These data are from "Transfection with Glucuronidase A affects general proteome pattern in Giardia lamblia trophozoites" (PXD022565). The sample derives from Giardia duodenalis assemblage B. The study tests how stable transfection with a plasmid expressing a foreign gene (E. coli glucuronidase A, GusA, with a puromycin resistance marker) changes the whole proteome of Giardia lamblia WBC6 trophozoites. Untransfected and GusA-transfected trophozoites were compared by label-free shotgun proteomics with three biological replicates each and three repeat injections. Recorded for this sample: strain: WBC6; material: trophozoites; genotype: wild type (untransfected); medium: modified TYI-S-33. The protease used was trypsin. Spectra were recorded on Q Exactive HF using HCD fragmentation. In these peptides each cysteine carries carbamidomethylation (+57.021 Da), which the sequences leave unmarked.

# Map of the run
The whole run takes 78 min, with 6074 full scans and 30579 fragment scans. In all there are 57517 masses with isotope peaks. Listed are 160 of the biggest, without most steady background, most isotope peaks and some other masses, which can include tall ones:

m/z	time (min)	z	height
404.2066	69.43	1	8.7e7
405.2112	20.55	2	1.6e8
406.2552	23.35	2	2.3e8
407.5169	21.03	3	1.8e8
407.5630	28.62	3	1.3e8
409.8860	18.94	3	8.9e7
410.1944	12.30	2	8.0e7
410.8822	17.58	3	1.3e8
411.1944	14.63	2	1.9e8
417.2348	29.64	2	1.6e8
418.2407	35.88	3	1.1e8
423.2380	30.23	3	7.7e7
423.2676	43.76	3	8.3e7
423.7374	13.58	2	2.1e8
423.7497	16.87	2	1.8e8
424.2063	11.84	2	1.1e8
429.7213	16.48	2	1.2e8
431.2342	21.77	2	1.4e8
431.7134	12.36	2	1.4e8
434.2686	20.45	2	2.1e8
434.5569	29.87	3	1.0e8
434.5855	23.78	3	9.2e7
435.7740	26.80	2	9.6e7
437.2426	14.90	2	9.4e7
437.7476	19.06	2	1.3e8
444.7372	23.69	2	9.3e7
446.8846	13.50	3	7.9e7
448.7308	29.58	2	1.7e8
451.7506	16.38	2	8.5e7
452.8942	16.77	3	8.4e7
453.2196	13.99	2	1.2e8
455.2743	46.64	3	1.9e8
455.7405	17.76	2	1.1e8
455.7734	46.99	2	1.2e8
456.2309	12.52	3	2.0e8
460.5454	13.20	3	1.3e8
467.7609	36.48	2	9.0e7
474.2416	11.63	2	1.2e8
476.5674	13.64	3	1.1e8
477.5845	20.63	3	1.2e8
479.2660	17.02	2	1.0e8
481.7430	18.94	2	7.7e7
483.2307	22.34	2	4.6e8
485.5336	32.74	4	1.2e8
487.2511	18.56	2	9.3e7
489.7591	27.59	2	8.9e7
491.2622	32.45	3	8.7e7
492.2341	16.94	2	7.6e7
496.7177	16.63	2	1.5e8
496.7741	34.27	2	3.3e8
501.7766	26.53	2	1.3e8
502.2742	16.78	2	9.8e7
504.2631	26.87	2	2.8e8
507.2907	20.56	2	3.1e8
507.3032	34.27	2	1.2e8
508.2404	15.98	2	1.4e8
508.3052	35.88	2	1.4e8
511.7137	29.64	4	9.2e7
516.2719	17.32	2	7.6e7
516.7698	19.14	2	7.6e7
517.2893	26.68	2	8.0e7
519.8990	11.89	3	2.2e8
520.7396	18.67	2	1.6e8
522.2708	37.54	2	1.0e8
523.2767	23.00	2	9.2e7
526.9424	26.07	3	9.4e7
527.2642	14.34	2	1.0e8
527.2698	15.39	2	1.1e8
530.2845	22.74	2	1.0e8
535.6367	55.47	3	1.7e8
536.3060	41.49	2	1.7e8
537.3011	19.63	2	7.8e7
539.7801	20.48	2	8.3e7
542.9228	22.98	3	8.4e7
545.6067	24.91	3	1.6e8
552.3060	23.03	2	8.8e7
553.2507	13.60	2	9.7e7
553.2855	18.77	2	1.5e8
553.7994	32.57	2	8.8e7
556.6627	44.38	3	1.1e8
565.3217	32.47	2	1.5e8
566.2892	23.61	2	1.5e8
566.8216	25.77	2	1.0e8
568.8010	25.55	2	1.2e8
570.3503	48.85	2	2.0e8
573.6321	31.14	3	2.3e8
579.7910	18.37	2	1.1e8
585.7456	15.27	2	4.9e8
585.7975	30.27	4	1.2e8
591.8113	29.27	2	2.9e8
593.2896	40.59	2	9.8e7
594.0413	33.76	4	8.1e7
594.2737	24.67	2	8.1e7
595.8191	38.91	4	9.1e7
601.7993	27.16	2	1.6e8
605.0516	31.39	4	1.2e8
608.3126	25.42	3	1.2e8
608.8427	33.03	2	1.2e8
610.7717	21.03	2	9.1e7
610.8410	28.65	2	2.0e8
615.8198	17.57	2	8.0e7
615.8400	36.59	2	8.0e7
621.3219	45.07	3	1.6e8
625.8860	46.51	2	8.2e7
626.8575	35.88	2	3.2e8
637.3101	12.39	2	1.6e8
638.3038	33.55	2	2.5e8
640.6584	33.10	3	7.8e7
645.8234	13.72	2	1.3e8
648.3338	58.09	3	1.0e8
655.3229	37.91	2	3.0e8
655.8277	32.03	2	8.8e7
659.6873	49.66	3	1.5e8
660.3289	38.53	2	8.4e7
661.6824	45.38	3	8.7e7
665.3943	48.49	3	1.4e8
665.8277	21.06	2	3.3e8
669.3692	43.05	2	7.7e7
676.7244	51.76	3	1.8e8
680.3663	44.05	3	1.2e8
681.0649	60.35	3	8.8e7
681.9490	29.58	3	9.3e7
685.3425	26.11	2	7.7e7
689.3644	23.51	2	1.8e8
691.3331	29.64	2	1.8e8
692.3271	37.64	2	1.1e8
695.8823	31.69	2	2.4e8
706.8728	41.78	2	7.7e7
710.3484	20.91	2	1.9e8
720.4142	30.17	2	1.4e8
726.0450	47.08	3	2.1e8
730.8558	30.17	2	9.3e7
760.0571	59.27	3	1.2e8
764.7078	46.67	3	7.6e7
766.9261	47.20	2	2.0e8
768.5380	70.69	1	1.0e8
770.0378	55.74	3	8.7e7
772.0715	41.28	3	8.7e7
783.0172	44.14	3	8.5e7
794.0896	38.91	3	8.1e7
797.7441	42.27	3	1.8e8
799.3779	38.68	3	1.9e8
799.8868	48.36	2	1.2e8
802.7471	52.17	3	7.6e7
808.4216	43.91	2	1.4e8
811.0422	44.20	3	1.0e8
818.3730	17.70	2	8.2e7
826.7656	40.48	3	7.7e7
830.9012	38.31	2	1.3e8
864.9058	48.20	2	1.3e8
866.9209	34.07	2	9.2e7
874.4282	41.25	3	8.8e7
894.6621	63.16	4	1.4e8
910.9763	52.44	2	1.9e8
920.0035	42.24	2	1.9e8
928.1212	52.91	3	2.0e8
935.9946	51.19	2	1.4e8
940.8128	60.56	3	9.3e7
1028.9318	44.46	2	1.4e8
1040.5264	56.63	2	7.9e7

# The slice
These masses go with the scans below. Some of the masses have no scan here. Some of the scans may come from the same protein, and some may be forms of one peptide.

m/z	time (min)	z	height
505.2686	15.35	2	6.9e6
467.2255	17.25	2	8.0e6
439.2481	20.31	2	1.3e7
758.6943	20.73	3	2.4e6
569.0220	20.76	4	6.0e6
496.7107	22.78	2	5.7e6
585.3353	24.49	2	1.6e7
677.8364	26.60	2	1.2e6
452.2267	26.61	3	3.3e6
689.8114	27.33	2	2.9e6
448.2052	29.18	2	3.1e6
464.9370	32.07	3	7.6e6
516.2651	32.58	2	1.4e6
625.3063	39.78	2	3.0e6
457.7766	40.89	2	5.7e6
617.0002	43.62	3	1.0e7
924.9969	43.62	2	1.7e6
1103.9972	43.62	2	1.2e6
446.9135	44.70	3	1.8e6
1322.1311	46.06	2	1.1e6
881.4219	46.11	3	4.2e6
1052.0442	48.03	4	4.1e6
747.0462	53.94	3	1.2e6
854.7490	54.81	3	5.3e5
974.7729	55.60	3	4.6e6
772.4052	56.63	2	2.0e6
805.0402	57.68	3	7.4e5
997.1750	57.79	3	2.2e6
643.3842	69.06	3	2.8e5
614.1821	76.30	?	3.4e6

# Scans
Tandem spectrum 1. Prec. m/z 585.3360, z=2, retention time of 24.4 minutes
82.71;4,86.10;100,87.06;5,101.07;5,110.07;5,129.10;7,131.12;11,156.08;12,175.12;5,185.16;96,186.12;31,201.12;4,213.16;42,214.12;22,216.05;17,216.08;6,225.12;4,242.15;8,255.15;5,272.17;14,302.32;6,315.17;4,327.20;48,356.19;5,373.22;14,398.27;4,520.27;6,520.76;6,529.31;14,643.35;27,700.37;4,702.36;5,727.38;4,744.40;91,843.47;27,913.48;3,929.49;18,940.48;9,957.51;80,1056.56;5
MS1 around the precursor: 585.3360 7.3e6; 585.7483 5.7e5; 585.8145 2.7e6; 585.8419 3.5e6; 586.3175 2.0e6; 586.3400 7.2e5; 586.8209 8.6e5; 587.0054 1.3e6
Rank 1: IVNVTNGVTPR
Chance of being right: 0.99
Fragment annotation: [(175.12, "y1"), (272.17, "y2"), (373.22, "y3"), (529.31, "y5"), (643.35, "y6"), (744.40, "y7"), (843.47, "y8"), (957.51, "y9"), (213.16, "b2"), (327.20, "b3"), (255.15, "y2-NH3"), (356.19, "y3-NH3"), (727.38, "y7-NH3"), (940.48, "y9-NH3"), (185.16, "a2"), (186.12, "internal VN-CO"), (201.12, "internal VT"), (214.12, "internal VN"), (315.17, "internal NVT"), (86.10, "imm L/I"), (87.06, "imm N")]

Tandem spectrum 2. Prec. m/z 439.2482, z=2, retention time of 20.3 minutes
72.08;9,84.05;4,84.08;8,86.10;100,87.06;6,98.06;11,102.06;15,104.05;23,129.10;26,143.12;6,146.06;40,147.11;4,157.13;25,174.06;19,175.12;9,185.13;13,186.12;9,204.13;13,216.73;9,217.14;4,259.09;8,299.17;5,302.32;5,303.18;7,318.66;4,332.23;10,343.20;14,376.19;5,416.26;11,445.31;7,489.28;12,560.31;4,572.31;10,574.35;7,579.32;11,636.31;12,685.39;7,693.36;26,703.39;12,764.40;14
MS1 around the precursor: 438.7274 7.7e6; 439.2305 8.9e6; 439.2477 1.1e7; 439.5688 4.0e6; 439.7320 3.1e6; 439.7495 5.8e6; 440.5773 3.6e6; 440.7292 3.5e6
Rank 1: LANYIQR
Chance of being right: 0.99
Fragment annotation: [(175.12, "y1"), (303.18, "y2"), (416.26, "y3"), (579.32, "y4"), (693.36, "y5"), (764.40, "y6"), (185.13, "b2"), (299.17, "b3"), (157.13, "a2"), (84.05, "imm Q-NH3"), (86.10, "imm L/I"), (87.06, "imm N")]

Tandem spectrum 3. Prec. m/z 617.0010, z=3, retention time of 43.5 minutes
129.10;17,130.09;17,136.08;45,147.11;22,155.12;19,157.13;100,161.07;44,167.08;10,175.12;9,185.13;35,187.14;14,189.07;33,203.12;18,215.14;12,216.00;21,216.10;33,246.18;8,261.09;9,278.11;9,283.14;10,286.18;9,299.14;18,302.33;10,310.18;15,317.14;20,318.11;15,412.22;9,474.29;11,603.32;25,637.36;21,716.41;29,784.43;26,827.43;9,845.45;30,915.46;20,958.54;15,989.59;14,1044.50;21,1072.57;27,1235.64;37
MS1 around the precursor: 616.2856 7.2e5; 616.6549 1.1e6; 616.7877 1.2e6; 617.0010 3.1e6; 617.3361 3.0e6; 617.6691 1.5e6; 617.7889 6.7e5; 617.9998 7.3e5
Rank 1: ALTNTLYNLELGHVYK
Chance of being right: 0.99
Fragment annotation: [(147.11, "y1"), (310.18, "y2"), (603.32, "y5"), (716.41, "y6"), (845.45, "y7"), (958.54, "y8"), (1072.57, "y9"), (1235.64, "y10"), (185.13, "b2"), (286.18, "b3"), (129.10, "y1-H2O"), (130.09, "y1-NH3"), (157.13, "a2"), (187.14, "internal LT-CO"), (215.14, "internal LT"), (216.10, "internal TN"), (278.11, "internal YN"), (299.14, "internal TNT-H2O"), (317.14, "internal TNT"), (136.08, "imm Y")]

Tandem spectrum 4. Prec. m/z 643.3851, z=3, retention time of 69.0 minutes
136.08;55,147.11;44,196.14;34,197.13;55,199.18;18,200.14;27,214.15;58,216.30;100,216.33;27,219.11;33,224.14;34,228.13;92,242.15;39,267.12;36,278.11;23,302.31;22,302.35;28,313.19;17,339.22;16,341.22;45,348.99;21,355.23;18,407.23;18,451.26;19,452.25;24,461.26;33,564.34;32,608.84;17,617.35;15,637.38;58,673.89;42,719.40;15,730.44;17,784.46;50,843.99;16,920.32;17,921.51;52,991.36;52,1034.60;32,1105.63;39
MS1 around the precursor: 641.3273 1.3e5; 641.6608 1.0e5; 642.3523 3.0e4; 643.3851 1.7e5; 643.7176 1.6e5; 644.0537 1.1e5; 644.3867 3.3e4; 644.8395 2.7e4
Rank 1: QLLNILQAIHFYLTLK
Chance of being right: 0.99
Fragment annotation: [(147.11, "y1"), (637.38, "y5"), (784.46, "y6"), (921.51, "y7"), (461.26, "y7++"), (1034.60, "y8"), (1105.63, "y9"), (617.35, "y10++"), (673.89, "y11++"), (730.44, "y12++"), (843.99, "y14++"), (242.15, "b2"), (355.23, "b3"), (608.84, "y10-NH3++"), (224.14, "b2-H2O"), (451.26, "b4-H2O"), (452.25, "b4-NH3"), (564.34, "b5-H2O"), (719.40, "b12-NH3++"), (214.15, "a2"), (200.14, "internal LN-CO"), (228.13, "internal LN"), (313.19, "internal LQA"), (341.22, "internal LLN"), (136.08, "imm Y")]

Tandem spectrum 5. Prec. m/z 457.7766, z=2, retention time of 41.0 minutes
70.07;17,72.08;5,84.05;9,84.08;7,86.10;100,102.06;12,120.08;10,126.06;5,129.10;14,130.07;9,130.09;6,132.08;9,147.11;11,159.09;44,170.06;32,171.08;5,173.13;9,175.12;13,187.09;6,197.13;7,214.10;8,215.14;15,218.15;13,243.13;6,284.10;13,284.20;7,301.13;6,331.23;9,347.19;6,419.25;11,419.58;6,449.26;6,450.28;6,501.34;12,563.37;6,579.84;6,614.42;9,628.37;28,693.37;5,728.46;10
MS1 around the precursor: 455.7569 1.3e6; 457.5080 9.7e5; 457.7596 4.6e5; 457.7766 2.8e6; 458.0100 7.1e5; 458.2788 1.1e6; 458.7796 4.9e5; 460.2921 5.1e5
Rank 1: WNLGIIAK
Chance of being right: 0.99
Fragment annotation: [(147.11, "y1"), (218.15, "y2"), (331.23, "y3"), (501.34, "y5"), (614.42, "y6"), (728.46, "y7"), (301.13, "b2"), (129.10, "y1-H2O"), (130.09, "y1-NH3"), (284.10, "b2-NH3"), (449.26, "precursor-NH3++"), (284.20, "internal LGI"), (84.08, "imm K-NH3"), (86.10, "imm L/I"), (159.09, "imm W")]

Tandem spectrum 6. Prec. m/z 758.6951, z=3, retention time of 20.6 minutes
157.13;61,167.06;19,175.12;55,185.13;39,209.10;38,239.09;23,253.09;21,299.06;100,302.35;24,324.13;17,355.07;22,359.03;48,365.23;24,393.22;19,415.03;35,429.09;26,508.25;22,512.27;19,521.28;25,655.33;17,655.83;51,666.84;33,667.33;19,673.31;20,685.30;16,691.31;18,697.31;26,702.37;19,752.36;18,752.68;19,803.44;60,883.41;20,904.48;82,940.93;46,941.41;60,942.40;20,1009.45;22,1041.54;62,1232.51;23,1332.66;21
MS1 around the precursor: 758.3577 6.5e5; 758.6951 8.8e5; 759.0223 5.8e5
Rank 1: AIAHDCLCPGHHTTNVSNIR at M+1
Chance of being right: 0.90
Fragment annotation: [(175.12, "y1"), (803.44, "y7"), (904.48, "y8"), (1041.54, "y9"), (521.28, "y9++"), (1332.66, "y12"), (666.84, "y12++"), (883.41, "y15++"), (940.93, "y16++"), (1009.45, "y17++"), (673.31, "y17+++"), (185.13, "b2"), (393.22, "b4"), (508.25, "b5"), (941.41, "b8"), (1232.51, "b11"), (685.30, "b12++"), (512.27, "y9-H2O++"), (157.13, "a2"), (365.23, "a4"), (752.36, "precursor-H2O+++"), (752.68, "precursor-NH3+++"), (209.10, "internal AH"), (253.09, "internal HD"), (324.13, "internal AHD")]

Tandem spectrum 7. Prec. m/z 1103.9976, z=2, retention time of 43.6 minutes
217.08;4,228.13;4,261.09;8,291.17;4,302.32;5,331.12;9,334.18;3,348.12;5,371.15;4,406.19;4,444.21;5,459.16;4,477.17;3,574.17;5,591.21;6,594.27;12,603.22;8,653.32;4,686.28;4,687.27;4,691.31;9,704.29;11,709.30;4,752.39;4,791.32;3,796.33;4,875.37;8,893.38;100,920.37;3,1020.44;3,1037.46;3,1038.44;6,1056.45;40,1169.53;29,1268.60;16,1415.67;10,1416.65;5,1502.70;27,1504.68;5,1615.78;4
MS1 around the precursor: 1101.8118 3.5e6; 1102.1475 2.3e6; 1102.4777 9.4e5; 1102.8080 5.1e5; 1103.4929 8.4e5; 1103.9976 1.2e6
Rank 1: MESENISFVLYPSDSTDSGK at M+1
Chance of being right: 0.99
Fragment annotation: [(291.17, "y3"), (406.19, "y4"), (594.27, "y6"), (709.30, "y7"), (796.33, "y8"), (893.38, "y9"), (1056.45, "y10"), (1169.53, "y11"), (1268.60, "y12"), (1415.67, "y13"), (1502.70, "y14"), (1615.78, "y15"), (261.09, "b2"), (348.12, "b3"), (477.17, "b4"), (591.21, "b5"), (704.29, "b6"), (791.32, "b7"), (1037.46, "b9"), (875.37, "y9-H2O"), (1038.44, "y10-H2O"), (459.16, "b4-H2O"), (686.28, "b6-H2O"), (687.27, "b6-NH3"), (920.37, "b8-H2O"), (1020.44, "b9-NH3"), (217.08, "internal ES"), (228.13, "internal NI"), (331.12, "internal SEN"), (334.18, "internal SFV"), (444.21, "internal SENI"), (603.22, "internal PSDSTD")]

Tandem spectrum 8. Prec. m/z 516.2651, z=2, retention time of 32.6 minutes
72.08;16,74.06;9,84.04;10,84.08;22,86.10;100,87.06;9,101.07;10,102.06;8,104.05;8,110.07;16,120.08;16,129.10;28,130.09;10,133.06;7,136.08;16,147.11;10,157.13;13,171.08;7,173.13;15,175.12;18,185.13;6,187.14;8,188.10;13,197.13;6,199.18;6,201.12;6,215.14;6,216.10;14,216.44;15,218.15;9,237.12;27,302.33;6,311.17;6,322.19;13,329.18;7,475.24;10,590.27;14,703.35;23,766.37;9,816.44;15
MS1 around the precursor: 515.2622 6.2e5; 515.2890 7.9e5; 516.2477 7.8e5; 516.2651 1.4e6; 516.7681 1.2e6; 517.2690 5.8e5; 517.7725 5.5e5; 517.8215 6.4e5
Rank 1: NTLIDNWR
Chance of being right: 0.99
Fragment annotation: [(175.12, "y1"), (475.24, "y3"), (590.27, "y4"), (703.35, "y5"), (816.44, "y6"), (216.10, "b2"), (329.18, "b3"), (311.17, "b3-H2O"), (87.06, "a1"), (188.10, "a2"), (187.14, "internal TL-CO"), (197.13, "internal TL-H2O"), (215.14, "internal TL"), (74.06, "imm T"), (86.10, "imm L/I")]

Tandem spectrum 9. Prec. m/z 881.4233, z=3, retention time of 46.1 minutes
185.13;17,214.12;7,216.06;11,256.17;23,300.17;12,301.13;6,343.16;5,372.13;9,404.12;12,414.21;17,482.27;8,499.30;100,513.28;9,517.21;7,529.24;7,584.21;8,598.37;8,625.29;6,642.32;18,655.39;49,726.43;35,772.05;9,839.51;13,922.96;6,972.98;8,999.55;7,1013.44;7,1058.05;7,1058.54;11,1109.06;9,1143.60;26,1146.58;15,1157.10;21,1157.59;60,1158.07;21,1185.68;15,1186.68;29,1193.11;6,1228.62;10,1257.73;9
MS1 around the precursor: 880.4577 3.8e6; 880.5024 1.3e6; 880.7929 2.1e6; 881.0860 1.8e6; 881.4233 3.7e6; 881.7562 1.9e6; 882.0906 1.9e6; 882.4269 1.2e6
Rank 1: IWNVEPCNPDSSVGSCLAGVPLNR at M+1
Chance of being right: 0.99
Fragment annotation: [(499.30, "y4"), (598.37, "y5"), (655.39, "y6"), (726.43, "y7"), (839.51, "y8"), (999.55, "y9"), (1143.60, "y11"), (300.17, "b2"), (414.21, "b3"), (513.28, "b4"), (642.32, "b5"), (1013.44, "b8"), (482.27, "y4-NH3"), (625.29, "b5-NH3"), (185.13, "internal LA"), (214.12, "internal NV"), (301.13, "internal WN"), (343.16, "internal NVE"), (372.13, "internal PCN"), (529.24, "internal WNVE"), (584.21, "internal PCNPD")]

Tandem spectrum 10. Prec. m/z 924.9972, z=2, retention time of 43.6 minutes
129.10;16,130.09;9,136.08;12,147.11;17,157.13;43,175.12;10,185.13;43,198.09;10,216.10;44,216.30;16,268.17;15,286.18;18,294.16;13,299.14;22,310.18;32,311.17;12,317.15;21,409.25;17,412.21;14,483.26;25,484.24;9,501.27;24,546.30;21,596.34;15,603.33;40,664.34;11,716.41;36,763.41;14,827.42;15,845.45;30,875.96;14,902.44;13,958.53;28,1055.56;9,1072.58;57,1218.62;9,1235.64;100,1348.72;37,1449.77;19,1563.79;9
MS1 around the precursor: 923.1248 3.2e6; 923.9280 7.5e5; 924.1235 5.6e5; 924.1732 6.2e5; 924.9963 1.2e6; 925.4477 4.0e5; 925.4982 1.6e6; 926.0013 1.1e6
Same neutral mass as scan 3, in a different charge state and at about the same time. Shared peaks include scan 3's y1, y2, y5, y6, y7, y8, y9 and y10.
Rank 1: ALTNTLYNLELGHVYK
Chance of being right: 0.99
Fragment annotation: [(147.11, "y1"), (310.18, "y2"), (409.25, "y3"), (546.30, "y4"), (603.33, "y5"), (716.41, "y6"), (845.45, "y7"), (958.53, "y8"), (1072.58, "y9"), (1235.64, "y10"), (1348.72, "y11"), (1449.77, "y12"), (185.13, "b2"), (286.18, "b3"), (501.27, "b5"), (129.10, "y1-H2O"), (130.09, "y1-NH3"), (1055.56, "y9-NH3"), (1218.62, "y10-NH3"), (268.17, "b3-H2O"), (483.26, "b5-H2O"), (484.24, "b5-NH3"), (596.34, "b6-H2O"), (157.13, "a2"), (198.09, "internal TN-H2O"), (216.10, "internal TN"), (294.16, "internal GHV"), (299.14, "internal TNT-H2O"), (317.15, "internal TNT"), (136.08, "imm Y")]

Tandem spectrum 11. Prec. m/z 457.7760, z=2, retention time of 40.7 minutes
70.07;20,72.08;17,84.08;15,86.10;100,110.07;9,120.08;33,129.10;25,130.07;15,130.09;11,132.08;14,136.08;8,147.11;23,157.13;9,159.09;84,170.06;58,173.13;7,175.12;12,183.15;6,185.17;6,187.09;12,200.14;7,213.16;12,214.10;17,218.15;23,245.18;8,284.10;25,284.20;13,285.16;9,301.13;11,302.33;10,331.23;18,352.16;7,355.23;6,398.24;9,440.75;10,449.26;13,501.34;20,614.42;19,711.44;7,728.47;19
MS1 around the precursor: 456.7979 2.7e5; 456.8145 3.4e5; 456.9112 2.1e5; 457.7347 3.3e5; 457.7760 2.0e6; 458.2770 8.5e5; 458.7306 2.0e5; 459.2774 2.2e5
The same precursor as scan 5 and at about the same time. Recurring here: scan 5's b2, y1, y2, y3, y5, y6 and y7.
Rank 1: WNLGIIAK
Chance of being right: 0.99
Fragment annotation: [(147.11, "y1"), (218.15, "y2"), (331.23, "y3"), (501.34, "y5"), (614.42, "y6"), (728.47, "y7"), (301.13, "b2"), (129.10, "y1-H2O"), (130.09, "y1-NH3"), (200.14, "y2-H2O"), (711.44, "y7-NH3"), (284.10, "b2-NH3"), (449.26, "precursor-NH3++"), (284.20, "internal LGI"), (285.16, "internal NLG"), (355.23, "internal GIIA"), (398.24, "internal NLGI"), (84.08, "imm K-NH3"), (86.10, "imm L/I"), (159.09, "imm W")]

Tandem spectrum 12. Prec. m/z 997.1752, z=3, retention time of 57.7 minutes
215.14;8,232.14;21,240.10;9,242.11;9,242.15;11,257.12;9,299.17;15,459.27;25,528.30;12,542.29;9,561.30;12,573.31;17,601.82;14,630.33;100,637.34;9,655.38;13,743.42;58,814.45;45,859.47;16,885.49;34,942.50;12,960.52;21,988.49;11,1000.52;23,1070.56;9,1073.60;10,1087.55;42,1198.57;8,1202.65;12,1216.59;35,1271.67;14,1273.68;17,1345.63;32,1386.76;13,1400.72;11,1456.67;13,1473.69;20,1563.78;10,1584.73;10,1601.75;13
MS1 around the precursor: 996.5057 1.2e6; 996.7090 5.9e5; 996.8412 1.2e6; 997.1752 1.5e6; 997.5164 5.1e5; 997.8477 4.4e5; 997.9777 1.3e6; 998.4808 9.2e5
Rank 1: NALKDLGFTIEALQQEESDAALGNGGLGR at M+2
Chance of being right: 0.99
Fragment annotation: [(232.14, "y2"), (459.27, "y5"), (573.31, "y6"), (630.33, "y7"), (743.42, "y8"), (814.45, "y9"), (885.49, "y10"), (1000.52, "y11"), (1087.55, "y12"), (1216.59, "y13"), (1345.63, "y14"), (1473.69, "y15"), (1601.75, "y16"), (299.17, "b3"), (542.29, "b5"), (655.38, "b6"), (859.47, "b8"), (960.52, "b9"), (1073.60, "b10"), (1202.65, "b11"), (601.82, "b11++"), (1273.68, "b12"), (637.34, "b12++"), (1386.76, "b13"), (1456.67, "y15-NH3"), (1584.73, "y16-NH3"), (942.50, "b9-H2O"), (528.30, "b10-H2O++"), (215.14, "internal TI"), (242.15, "internal LQ"), (257.12, "internal QQ")]

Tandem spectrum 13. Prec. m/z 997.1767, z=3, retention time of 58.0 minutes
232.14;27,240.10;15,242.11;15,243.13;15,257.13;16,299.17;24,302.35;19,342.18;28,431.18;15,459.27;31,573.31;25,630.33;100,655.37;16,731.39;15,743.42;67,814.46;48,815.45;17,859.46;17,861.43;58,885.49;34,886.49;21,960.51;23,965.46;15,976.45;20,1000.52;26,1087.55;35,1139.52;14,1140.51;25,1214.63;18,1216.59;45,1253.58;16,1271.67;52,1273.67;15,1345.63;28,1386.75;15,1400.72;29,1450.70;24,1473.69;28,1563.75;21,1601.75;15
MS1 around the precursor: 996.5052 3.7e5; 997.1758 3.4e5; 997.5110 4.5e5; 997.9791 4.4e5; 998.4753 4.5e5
Rank 1: NALKDLGFTIEALQQEESDAALGNGGLGR at M+2
Chance of being right: 0.99
Fragment annotation: [(232.14, "y2"), (459.27, "y5"), (573.31, "y6"), (630.33, "y7"), (743.42, "y8"), (814.46, "y9"), (885.49, "y10"), (1000.52, "y11"), (1087.55, "y12"), (1216.59, "y13"), (1345.63, "y14"), (1473.69, "y15"), (1601.75, "y16"), (299.17, "b3"), (655.37, "b6"), (859.46, "b8"), (960.51, "b9"), (1273.67, "b12"), (1386.75, "b13"), (1214.63, "y24-H2O++"), (243.13, "internal IE"), (257.13, "internal QQ"), (342.18, "internal LGNG")]

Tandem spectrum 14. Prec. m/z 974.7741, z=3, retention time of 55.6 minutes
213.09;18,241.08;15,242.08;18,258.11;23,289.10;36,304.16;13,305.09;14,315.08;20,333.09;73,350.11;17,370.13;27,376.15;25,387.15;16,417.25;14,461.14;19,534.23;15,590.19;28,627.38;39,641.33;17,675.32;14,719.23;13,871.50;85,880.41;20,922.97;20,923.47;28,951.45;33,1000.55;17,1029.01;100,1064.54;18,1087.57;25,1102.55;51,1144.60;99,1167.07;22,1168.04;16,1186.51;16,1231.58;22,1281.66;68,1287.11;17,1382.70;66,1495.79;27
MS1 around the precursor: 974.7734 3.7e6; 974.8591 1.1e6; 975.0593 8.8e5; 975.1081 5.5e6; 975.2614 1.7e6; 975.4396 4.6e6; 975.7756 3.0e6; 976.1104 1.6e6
Rank 1: DGCQEEFPDYWLTHGSEPFPIIER
Chance of being right: 0.99
Fragment annotation: [(304.16, "y2"), (417.25, "y3"), (627.38, "y5"), (871.50, "y7"), (1000.55, "y8"), (1087.57, "y9"), (1144.60, "y10"), (1281.66, "y11"), (641.33, "y11++"), (1382.70, "y12"), (1495.79, "y13"), (922.97, "y15++"), (1029.01, "y17++"), (1102.55, "y18++"), (1167.07, "y19++"), (1231.58, "y20++"), (333.09, "b3"), (461.14, "b4"), (590.19, "b5"), (719.23, "b6"), (1287.11, "y21-NH3++"), (315.08, "b3-H2O"), (305.09, "a3"), (213.09, "internal PD"), (258.11, "internal QE"), (289.10, "internal CQ"), (376.15, "internal PDY"), (387.15, "internal QEE"), (675.32, "internal PDYWL"), (923.47, "y15++ M+1")]

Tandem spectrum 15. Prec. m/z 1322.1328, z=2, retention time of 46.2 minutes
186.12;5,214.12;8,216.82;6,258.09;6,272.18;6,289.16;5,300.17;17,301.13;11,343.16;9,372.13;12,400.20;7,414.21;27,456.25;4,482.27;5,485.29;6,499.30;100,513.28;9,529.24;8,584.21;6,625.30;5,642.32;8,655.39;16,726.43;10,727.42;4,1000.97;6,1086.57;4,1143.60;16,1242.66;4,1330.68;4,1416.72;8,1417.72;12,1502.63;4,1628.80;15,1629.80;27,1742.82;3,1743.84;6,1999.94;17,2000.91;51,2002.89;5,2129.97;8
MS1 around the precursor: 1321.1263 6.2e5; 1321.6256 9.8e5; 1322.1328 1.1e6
Rank 1: IWNVEPCN[Deamidated]PDSSVGSCLAGVPLNR at M+1
Chance of being right: 0.80
Alternatives: IWNVEPCNPDSSVGSCLAGVPLNR at M+2 (0.10)
Either deamidation, or the instrument picked a heavier isotope.
Fragment annotation for the first candidate: [(289.16, "y2"), (499.30, "y4"), (655.39, "y6"), (726.43, "y7"), (1086.57, "y10"), (1143.60, "y11"), (1242.66, "y12"), (1416.72, "y14"), (1628.80, "y16"), (1743.84, "y17"), (2000.91, "y19"), (1000.97, "y19++"), (2129.97, "y20"), (300.17, "b2"), (414.21, "b3"), (513.28, "b4"), (642.32, "b5"), (482.27, "y4-NH3"), (625.30, "b5-NH3"), (272.18, "a2"), (485.29, "a4"), (186.12, "internal NV-CO"), (214.12, "internal NV"), (258.09, "internal PC"), (301.13, "internal WN"), (343.16, "internal NVE"), (400.20, "internal WNV"), (529.24, "internal WNVE"), (1417.72, "y14 M+1"), (1629.80, "y16 M+1")]

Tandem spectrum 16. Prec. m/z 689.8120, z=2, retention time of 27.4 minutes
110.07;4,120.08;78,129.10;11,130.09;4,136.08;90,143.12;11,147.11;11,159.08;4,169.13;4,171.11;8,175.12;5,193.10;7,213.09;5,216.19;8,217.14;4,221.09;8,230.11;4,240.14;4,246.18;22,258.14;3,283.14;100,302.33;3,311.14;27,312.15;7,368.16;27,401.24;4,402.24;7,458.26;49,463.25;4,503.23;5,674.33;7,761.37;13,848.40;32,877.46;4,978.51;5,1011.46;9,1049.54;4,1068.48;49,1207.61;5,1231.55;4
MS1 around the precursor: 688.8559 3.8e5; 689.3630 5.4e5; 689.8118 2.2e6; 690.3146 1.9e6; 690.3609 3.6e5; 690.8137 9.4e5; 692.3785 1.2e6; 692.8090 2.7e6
Rank 1: FYGYSSSEPDVK
Chance of being right: 0.99
Fragment annotation: [(147.11, "y1"), (246.18, "y2"), (458.26, "y4"), (674.33, "y6"), (761.37, "y7"), (848.40, "y8"), (1011.46, "y9"), (1068.48, "y10"), (1231.55, "y11"), (311.14, "b2"), (368.16, "b3"), (129.10, "y1-H2O"), (130.09, "y1-NH3"), (283.14, "a2"), (193.10, "internal YG-CO"), (213.09, "internal PD"), (221.09, "internal YG"), (312.15, "internal PDV"), (120.08, "imm F"), (136.08, "imm Y")]

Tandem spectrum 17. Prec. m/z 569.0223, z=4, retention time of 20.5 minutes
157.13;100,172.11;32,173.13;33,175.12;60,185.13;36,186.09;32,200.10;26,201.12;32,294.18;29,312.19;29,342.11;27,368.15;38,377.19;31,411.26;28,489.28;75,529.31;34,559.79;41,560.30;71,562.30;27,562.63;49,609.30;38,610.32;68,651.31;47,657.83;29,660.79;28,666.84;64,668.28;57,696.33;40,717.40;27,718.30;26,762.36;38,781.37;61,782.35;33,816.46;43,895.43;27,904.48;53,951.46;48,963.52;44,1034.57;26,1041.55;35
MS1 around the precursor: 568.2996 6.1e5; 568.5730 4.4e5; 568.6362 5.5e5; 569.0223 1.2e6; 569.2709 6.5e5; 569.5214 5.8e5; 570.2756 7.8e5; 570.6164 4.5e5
Rank 1: AIAHDCLCPGHHTTNVSNIR
Chance of being right: 0.90
Fragment annotation: [(175.12, "y1"), (489.28, "y4"), (904.48, "y8"), (1041.55, "y9"), (666.84, "y12++"), (185.13, "b2"), (668.28, "b6"), (781.37, "b7"), (657.83, "y12-H2O++"), (157.13, "a2")]

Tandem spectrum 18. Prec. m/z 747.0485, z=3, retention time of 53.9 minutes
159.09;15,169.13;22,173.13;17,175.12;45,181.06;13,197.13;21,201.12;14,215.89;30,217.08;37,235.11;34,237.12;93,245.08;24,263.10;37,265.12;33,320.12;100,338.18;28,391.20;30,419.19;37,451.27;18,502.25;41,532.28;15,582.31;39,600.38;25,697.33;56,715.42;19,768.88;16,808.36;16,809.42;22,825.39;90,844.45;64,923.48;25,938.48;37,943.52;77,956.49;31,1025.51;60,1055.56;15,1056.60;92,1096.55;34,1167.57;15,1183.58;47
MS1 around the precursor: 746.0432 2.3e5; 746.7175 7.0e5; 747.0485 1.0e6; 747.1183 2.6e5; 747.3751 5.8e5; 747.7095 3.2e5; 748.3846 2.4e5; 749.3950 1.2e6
Rank 1: LKQEYFFVSASLQDMIYR at M+1
Chance of being right: 0.99
Fragment annotation: [(175.12, "y1"), (338.18, "y2"), (451.27, "y3"), (582.31, "y4"), (697.33, "y5"), (825.39, "y6"), (938.48, "y7"), (1025.51, "y8"), (1096.55, "y9"), (1183.58, "y10"), (809.42, "b6"), (956.49, "b7"), (1055.56, "b8"), (808.36, "y6-NH3")]

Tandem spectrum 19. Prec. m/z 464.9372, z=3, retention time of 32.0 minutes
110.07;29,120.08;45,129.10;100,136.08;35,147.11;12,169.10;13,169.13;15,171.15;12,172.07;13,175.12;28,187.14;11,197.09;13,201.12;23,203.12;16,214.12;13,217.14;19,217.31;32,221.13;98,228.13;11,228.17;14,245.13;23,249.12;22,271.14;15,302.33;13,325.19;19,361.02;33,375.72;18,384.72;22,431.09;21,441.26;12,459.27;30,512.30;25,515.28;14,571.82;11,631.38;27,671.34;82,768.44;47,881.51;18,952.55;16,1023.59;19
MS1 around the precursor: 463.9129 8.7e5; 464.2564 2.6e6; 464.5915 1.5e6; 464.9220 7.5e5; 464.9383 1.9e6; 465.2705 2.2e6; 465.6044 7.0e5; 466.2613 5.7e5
Rank 1: VNGVAALHTEIIR
Chance of being right: 0.99
Fragment annotation: [(175.12, "y1"), (631.38, "y5"), (768.44, "y6"), (384.72, "y6++"), (881.51, "y7"), (441.26, "y7++"), (952.55, "y8"), (1023.59, "y9"), (512.30, "y9++"), (214.12, "b2"), (271.14, "b3"), (375.72, "y6-H2O++"), (197.09, "b2-NH3"), (459.27, "precursor-NH3+++"), (228.13, "internal GVA"), (110.07, "imm H")]

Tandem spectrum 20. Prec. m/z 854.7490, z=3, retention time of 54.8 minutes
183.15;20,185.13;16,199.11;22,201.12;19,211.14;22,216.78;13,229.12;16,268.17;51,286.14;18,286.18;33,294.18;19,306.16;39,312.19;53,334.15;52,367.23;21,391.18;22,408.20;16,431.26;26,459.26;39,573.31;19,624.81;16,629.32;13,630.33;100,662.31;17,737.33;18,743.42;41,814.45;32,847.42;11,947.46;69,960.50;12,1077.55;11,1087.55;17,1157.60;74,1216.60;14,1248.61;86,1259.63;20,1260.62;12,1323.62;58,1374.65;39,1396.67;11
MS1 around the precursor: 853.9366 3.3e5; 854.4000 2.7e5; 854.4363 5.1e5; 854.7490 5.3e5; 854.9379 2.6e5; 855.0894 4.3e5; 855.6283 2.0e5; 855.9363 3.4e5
Rank 1: DLGFTIEALQ[Deamidated]QEESDAALGNGGLGR
Chance of being right: 0.45
Alternatives: DLGFTIEALQQ[Deamidated]EESDAALGNGGLGR (0.35); DLGFTIEALQQEESDAALGNGGLGR at M+1 (0.15)
Either deamidation, or the instrument picked a heavier isotope.
Fragment annotation for the first candidate: [(459.26, "y5"), (573.31, "y6"), (630.33, "y7"), (743.42, "y8"), (814.45, "y9"), (1087.55, "y12"), (1216.60, "y13"), (229.12, "b2"), (286.14, "b3"), (847.42, "b8"), (960.50, "b9"), (629.32, "b6-H2O"), (201.12, "a2")]

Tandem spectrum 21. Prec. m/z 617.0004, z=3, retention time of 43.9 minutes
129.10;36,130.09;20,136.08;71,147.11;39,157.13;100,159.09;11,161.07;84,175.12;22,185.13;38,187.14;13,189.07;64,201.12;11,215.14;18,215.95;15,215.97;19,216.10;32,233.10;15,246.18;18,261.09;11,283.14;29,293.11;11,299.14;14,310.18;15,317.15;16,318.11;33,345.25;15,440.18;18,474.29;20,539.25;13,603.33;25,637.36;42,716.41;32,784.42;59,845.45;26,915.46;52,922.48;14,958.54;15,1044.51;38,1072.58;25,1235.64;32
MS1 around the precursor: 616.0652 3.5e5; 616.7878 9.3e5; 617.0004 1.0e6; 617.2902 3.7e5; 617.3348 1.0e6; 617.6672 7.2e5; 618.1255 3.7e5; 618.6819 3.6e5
The same neutral mass as scan 10, at another charge and at about the same time. Shared peaks include that scan's y1, y2, y5, y6, y7, y8, y9 and y10.
Rank 1: ALTNTLYNLELGHVYK
Chance of being right: 0.99
Fragment annotation: [(147.11, "y1"), (310.18, "y2"), (603.33, "y5"), (716.41, "y6"), (845.45, "y7"), (958.54, "y8"), (1072.58, "y9"), (1235.64, "y10"), (185.13, "b2"), (129.10, "y1-H2O"), (130.09, "y1-NH3"), (157.13, "a2"), (299.14, "internal TNT-H2O"), (317.15, "internal TNT"), (136.08, "imm Y")]

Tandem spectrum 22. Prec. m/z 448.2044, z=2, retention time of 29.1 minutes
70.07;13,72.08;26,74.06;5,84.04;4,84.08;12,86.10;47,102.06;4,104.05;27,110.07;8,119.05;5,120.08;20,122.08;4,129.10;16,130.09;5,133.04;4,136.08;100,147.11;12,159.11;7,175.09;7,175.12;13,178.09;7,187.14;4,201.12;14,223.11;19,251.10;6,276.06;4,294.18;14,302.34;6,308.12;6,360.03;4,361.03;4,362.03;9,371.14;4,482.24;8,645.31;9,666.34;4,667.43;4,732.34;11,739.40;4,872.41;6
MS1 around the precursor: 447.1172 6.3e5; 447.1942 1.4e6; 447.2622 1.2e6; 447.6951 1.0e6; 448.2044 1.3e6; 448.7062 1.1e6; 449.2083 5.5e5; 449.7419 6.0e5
Rank 1: YSYGMFK
Chance of being right: 0.99
Fragment annotation: [(147.11, "y1"), (294.18, "y2"), (482.24, "y4"), (645.31, "y5"), (732.34, "y6"), (251.10, "b2"), (129.10, "y1-H2O"), (130.09, "y1-NH3"), (223.11, "a2"), (308.12, "internal SYG"), (84.08, "imm K-NH3"), (104.05, "imm M"), (120.08, "imm F"), (136.08, "imm Y")]

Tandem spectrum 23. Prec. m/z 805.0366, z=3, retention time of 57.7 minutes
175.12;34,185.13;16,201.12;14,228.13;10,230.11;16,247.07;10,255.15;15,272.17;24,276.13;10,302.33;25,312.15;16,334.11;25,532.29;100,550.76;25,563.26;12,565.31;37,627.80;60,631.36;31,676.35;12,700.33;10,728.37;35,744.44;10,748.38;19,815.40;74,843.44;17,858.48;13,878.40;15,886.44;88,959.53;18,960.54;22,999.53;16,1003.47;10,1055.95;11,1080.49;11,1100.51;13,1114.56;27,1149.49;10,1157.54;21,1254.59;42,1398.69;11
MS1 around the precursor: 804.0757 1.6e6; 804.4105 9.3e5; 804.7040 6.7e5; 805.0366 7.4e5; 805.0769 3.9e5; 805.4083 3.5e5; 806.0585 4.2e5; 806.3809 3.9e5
Rank 1: LAACFIDSMASMDIASYGYGIR at M+1
Chance of being right: 0.99
Fragment annotation: [(175.12, "y1"), (565.31, "y5"), (728.37, "y6"), (815.40, "y7"), (886.44, "y8"), (999.53, "y9"), (1114.56, "y10"), (185.13, "b2"), (563.26, "b5"), (676.35, "b6"), (1080.49, "b10"), (334.11, "internal DSM")]

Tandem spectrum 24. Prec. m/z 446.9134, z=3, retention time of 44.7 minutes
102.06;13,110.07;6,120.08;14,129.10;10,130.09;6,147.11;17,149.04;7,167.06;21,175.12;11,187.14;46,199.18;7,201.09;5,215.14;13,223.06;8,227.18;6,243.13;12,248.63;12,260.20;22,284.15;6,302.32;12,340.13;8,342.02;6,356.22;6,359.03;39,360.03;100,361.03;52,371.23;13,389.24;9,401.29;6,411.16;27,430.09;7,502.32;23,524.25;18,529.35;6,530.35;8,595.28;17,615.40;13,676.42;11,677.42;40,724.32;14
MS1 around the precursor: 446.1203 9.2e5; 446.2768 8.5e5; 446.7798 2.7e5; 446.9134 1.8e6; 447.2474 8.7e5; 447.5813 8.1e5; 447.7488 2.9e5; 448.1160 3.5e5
Rank 1: DSHAIAELLEIK
Chance of being right: 0.99
Fragment annotation: [(147.11, "y1"), (260.20, "y2"), (389.24, "y3"), (502.32, "y4"), (615.40, "y5"), (340.13, "b3"), (411.16, "b4"), (524.25, "b5"), (595.28, "b6"), (724.32, "b7"), (129.10, "y1-H2O"), (130.09, "y1-NH3"), (371.23, "y3-H2O"), (356.22, "internal ELL"), (102.06, "imm E"), (110.07, "imm H")]

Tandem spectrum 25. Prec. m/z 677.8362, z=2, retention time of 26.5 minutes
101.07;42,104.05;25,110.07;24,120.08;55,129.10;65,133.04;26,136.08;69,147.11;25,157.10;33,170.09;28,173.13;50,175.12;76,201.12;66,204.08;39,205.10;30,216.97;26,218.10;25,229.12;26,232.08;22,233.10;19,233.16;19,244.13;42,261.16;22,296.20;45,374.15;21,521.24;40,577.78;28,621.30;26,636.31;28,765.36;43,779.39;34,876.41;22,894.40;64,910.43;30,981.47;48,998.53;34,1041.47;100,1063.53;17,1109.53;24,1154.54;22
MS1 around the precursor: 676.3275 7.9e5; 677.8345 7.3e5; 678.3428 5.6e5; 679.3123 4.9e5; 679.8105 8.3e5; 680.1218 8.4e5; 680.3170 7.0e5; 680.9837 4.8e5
Rank 1: LSIFEECGGSKK
Chance of being right: 0.99
Fragment annotation: [(147.11, "y1"), (636.31, "y6"), (765.36, "y7"), (894.40, "y8"), (1041.47, "y9"), (521.24, "y9++"), (1154.54, "y10"), (577.78, "y10++"), (621.30, "y11++"), (201.12, "b2"), (129.10, "y1-H2O"), (296.20, "b3-H2O"), (173.13, "a2"), (233.16, "internal IF-CO"), (261.16, "internal IF"), (120.08, "imm F"), (133.04, "imm C(cam)")]
Probably co-isolated: NMQAMSELSTSR (2+), giving y1 175.12, b3 374.15, y7 779.39, y8 910.43, y9 981.47, y10 1109.53

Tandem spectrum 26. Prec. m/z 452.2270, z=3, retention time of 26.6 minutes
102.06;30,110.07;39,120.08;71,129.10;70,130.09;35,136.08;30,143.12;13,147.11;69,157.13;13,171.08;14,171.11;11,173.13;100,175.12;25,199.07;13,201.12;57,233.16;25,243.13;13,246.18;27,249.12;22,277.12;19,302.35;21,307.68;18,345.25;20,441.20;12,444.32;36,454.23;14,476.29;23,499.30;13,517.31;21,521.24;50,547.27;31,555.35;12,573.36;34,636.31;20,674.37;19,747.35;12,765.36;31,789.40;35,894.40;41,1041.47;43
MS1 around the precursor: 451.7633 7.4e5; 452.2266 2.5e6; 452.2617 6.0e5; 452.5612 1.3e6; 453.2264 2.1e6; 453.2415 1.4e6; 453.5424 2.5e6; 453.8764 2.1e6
Same neutral mass as scan 25, in a different charge state and at about the same time. Shared peaks include scan 25's b2, y1, y6, y7, y8, y9 and y9++.
Rank 1: LSIFEECGGSKK
Chance of being right: 0.99
Fragment annotation: [(147.11, "y1"), (476.29, "y5"), (636.31, "y6"), (765.36, "y7"), (894.40, "y8"), (1041.47, "y9"), (521.24, "y9++"), (201.12, "b2"), (129.10, "y1-H2O"), (130.09, "y1-NH3"), (747.35, "y7-H2O"), (173.13, "a2"), (249.12, "internal FE-CO"), (277.12, "internal FE"), (102.06, "imm E"), (120.08, "imm F")]

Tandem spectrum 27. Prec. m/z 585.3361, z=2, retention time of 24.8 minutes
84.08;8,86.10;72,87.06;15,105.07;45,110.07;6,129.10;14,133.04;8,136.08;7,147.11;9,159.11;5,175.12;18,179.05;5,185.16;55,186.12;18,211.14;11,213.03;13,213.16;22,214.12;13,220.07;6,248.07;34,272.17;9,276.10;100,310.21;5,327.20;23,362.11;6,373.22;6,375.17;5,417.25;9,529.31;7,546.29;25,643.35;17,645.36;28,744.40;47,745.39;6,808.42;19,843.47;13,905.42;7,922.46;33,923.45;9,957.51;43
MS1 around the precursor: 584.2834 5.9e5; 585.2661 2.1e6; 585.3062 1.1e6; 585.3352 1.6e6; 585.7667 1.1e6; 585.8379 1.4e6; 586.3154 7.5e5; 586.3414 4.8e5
Same precursor as scan 1 and at about the same time. The peaks in common include that scan's y1, y2, y3, y5, y6, y7, y8 and y9.
Rank 1: IVNVTNGVTPR
Chance of being right: 0.99
Fragment annotation: [(175.12, "y1"), (272.17, "y2"), (373.22, "y3"), (529.31, "y5"), (643.35, "y6"), (744.40, "y7"), (843.47, "y8"), (957.51, "y9"), (213.16, "b2"), (327.20, "b3"), (185.16, "a2"), (186.12, "internal VN-CO"), (214.12, "internal VN"), (86.10, "imm L/I"), (87.06, "imm N")]
Probably co-isolated: SCNYVELER (2+), giving b2 248.07, b3 362.11, y3 417.25, y4 546.29, y5 645.36, y6 808.42, y7 922.46

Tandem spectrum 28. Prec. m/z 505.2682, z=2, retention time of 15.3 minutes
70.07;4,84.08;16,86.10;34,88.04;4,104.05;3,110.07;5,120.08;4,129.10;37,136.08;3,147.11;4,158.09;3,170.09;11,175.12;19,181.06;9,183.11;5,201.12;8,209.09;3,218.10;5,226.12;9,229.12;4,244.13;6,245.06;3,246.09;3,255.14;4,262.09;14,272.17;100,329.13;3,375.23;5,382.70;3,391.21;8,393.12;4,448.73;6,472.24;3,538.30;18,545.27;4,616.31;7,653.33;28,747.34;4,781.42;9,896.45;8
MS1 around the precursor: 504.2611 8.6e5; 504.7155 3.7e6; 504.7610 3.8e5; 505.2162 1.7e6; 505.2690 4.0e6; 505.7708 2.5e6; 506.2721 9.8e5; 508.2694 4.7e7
Rank 1: LDKDYTVR
Chance of being right: 0.99
Fragment annotation: [(175.12, "y1"), (375.23, "y3"), (538.30, "y4"), (653.33, "y5"), (781.42, "y6"), (391.21, "y6++"), (896.45, "y7"), (448.73, "y7++"), (229.12, "b2"), (472.24, "b4"), (158.09, "y1-NH3"), (382.70, "y6-NH3++"), (201.12, "a2"), (84.08, "imm K-NH3"), (86.10, "imm L/I"), (88.04, "imm D"), (136.08, "imm Y")]
Probably co-isolated: NM[Oxidation]MAASDPR (2+), giving b2 262.09, y2 272.17, b3 393.12, y5 545.27, y6 616.31, y7 747.34

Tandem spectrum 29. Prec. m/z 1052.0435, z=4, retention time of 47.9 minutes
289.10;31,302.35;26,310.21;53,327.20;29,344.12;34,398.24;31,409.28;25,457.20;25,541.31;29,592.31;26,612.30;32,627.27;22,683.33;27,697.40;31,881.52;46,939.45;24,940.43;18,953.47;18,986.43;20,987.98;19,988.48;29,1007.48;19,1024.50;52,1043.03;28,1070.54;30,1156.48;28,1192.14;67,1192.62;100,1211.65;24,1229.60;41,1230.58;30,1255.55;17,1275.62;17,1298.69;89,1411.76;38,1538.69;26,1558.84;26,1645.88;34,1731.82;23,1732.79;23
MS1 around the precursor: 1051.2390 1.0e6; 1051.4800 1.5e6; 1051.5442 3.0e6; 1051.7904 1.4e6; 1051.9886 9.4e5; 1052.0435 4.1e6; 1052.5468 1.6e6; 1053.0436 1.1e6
Rank 1: LVNAPSDQQAPATIGGDALPLVVPDEYKIPDEVKQSSDPK at M+3
Chance of being right: 0.60
Fragment annotation: [(1229.60, "y11"), (939.45, "y16++"), (987.98, "y17++"), (1192.14, "y21++"), (327.20, "b3"), (398.24, "b4"), (953.47, "b9"), (1024.50, "b10"), (1007.48, "b10-NH3"), (1275.62, "b13-H2O"), (310.21, "internal PLV"), (409.28, "internal PLVV"), (627.27, "internal PSDQQA"), (988.48, "y17++ M+1")]

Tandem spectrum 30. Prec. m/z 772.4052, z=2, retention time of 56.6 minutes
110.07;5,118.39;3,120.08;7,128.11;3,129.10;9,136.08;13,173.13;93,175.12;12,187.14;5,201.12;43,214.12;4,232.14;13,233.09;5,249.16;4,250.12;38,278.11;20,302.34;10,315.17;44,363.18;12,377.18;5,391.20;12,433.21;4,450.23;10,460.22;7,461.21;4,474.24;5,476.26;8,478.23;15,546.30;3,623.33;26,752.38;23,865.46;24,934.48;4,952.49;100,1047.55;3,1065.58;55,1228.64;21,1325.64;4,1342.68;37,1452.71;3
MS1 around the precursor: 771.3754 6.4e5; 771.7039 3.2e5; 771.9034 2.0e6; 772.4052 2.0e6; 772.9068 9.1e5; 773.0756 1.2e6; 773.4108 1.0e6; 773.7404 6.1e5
Rank 1: TVNYLSLEFLMGR at M+1
Chance of being right: 0.99
Fragment annotation: [(175.12, "y1"), (232.14, "y2"), (363.18, "y3"), (476.26, "y4"), (623.33, "y5"), (752.38, "y6"), (865.46, "y7"), (952.49, "y8"), (1065.58, "y9"), (1228.64, "y10"), (1342.68, "y11"), (201.12, "b2"), (315.17, "b3"), (478.23, "b4"), (934.48, "y8-H2O"), (460.22, "b4-H2O"), (173.13, "a2"), (450.23, "a4"), (214.12, "internal VN"), (250.12, "internal NY-CO"), (278.11, "internal NY"), (377.18, "internal VNY"), (391.20, "internal NYL"), (120.08, "imm F"), (136.08, "imm Y")]

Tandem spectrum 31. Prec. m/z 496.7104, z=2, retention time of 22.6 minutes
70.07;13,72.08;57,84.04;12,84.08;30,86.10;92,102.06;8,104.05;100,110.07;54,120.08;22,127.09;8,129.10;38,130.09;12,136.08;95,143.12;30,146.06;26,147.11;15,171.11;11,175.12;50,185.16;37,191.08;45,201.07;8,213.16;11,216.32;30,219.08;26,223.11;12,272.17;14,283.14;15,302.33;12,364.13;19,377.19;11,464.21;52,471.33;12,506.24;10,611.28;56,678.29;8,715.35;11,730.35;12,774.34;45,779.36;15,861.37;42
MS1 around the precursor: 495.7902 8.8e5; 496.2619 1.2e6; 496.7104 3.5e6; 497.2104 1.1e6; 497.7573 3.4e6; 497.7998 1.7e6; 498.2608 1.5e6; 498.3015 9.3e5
Rank 1: MSYFSSDR
Chance of being right: 0.99
Fragment annotation: [(175.12, "y1"), (464.21, "y4"), (611.28, "y5"), (774.34, "y6"), (861.37, "y7"), (219.08, "b2"), (201.07, "b2-H2O"), (364.13, "b3-H2O"), (191.08, "a2"), (104.05, "imm M"), (120.08, "imm F"), (136.08, "imm Y")]

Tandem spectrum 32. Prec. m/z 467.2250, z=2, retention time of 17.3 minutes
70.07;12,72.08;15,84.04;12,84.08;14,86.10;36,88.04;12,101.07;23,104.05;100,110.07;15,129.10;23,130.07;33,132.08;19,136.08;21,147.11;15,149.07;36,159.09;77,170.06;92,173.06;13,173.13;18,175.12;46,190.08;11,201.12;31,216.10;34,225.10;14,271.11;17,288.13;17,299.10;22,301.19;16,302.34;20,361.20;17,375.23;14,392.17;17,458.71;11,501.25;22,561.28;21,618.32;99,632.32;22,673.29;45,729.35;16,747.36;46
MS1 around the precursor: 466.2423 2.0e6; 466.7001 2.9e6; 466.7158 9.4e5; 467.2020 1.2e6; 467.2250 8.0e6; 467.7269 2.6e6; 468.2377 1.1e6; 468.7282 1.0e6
Rank 1: WEGGETVR
Chance of being right: 0.99
Fragment annotation: [(175.12, "y1"), (375.23, "y3"), (618.32, "y6"), (747.36, "y7"), (729.35, "y7-H2O"), (288.13, "a2"), (458.71, "precursor-NH3++"), (72.08, "imm V"), (84.04, "imm E-H2O"), (159.09, "imm W")]

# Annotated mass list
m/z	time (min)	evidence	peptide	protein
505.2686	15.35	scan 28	LDKDYTVR	Alpha-1,4 glucan phosphorylase (A0A132NNJ3)
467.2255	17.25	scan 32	WEGGETVR	Alpha-1,4 glucan phosphorylase (A0A132NNJ3)
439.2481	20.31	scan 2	LANYIQR	Alpha-1,4 glucan phosphorylase (A0A132NNJ3)
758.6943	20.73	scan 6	AIAHDCLCPGHHTTNVSNIR at M+1	Alpha-1,4 glucan phosphorylase (A0A132NNJ3)
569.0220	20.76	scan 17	AIAHDCLCPGHHTTNVSNIR	Alpha-1,4 glucan phosphorylase (A0A132NNJ3)
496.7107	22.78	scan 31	MSYFSSDR	Alpha-1,4 glucan phosphorylase (A0A132NNJ3)
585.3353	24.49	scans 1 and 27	IVNVTNGVTPR	Alpha-1,4 glucan phosphorylase (A0A132NNJ3)
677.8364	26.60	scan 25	LSIFEECGGSKK	Alpha-1,4 glucan phosphorylase (A0A132NNJ3)
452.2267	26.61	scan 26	LSIFEECGGSKK	Alpha-1,4 glucan phosphorylase (A0A132NNJ3)
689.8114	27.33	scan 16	FYGYSSSEPDVK	Alpha-1,4 glucan phosphorylase (A0A132NNJ3)
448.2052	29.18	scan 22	YSYGMFK	Alpha-1,4 glucan phosphorylase (A0A132NNJ3)
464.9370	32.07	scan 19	VNGVAALHTEIIR	Alpha-1,4 glucan phosphorylase (A0A132NNJ3)
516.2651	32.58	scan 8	NTLIDNWR	Alpha-1,4 glucan phosphorylase (A0A132NNJ3)
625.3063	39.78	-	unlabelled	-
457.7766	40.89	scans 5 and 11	WNLGIIAK	Alpha-1,4 glucan phosphorylase (A0A132NNJ3)
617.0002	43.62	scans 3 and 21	ALTNTLYNLELGHVYK	Alpha-1,4 glucan phosphorylase (A0A132NNJ3)
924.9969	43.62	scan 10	ALTNTLYNLELGHVYK	Alpha-1,4 glucan phosphorylase (A0A132NNJ3)
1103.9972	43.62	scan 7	MESENISFVLYPSDSTDSGK at M+1	Alpha-1,4 glucan phosphorylase (A0A132NNJ3)
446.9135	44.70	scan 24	DSHAIAELLEIK	Alpha-1,4 glucan phosphorylase (A0A132NNJ3)
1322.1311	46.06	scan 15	IWNVEPCN[Deamidated]PDSSVGSCLAGVPLNR at M+1 (uncertain)	Alpha-1,4 glucan phosphorylase (A0A132NNJ3)
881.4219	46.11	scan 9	IWNVEPCNPDSSVGSCLAGVPLNR at M+1	Alpha-1,4 glucan phosphorylase (A0A132NNJ3)
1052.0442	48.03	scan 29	LVNAPSDQQAPATIGGDALPLVVPDEYKIPDEVKQSSDPK at M+3 (uncertain)	-
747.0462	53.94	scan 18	LKQEYFFVSASLQDMIYR at M+1	Alpha-1,4 glucan phosphorylase (A0A132NNJ3)
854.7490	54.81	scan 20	DLGFTIEALQ[Deamidated]QEESDAALGNGGLGR (uncertain)	Alpha-1,4 glucan phosphorylase (A0A132NNJ3)
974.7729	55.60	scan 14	DGCQEEFPDYWLTHGSEPFPIIER	Alpha-1,4 glucan phosphorylase (A0A132NNJ3)
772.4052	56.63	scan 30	TVNYLSLEFLMGR at M+1	Alpha-1,4 glucan phosphorylase (A0A132NNJ3)
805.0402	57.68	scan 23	LAACFIDSMASMDIASYGYGIR at M+1	Alpha-1,4 glucan phosphorylase (A0A132NNJ3)
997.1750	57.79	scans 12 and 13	NALKDLGFTIEALQQEESDAALGNGGLGR at M+2	Alpha-1,4 glucan phosphorylase (A0A132NNJ3)
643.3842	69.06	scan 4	QLLNILQAIHFYLTLK	Alpha-1,4 glucan phosphorylase (A0A132NNJ3)
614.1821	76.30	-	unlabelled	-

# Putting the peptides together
- Scans 1, 2, 3, 4, 5, 6, 7, 8, 9, 10, 11, 12, 13, 14, 15, 16, 17, 18, 19, 20, 21, 22, 23, 24, 25, 26, 27, 28, 30, 31 and 32: 23 peptides of Alpha-1,4 glucan phosphorylase (QR46_4370, A0A132NNJ3). These scans cover residues 110-117, 130-216, 221-264, 273-300, 328-347, 351-368, 437-444, 478-489, 503-515, 530-540, 587-598, 605-611, 642-657, 883-890 and 899-922 of its 924 residues.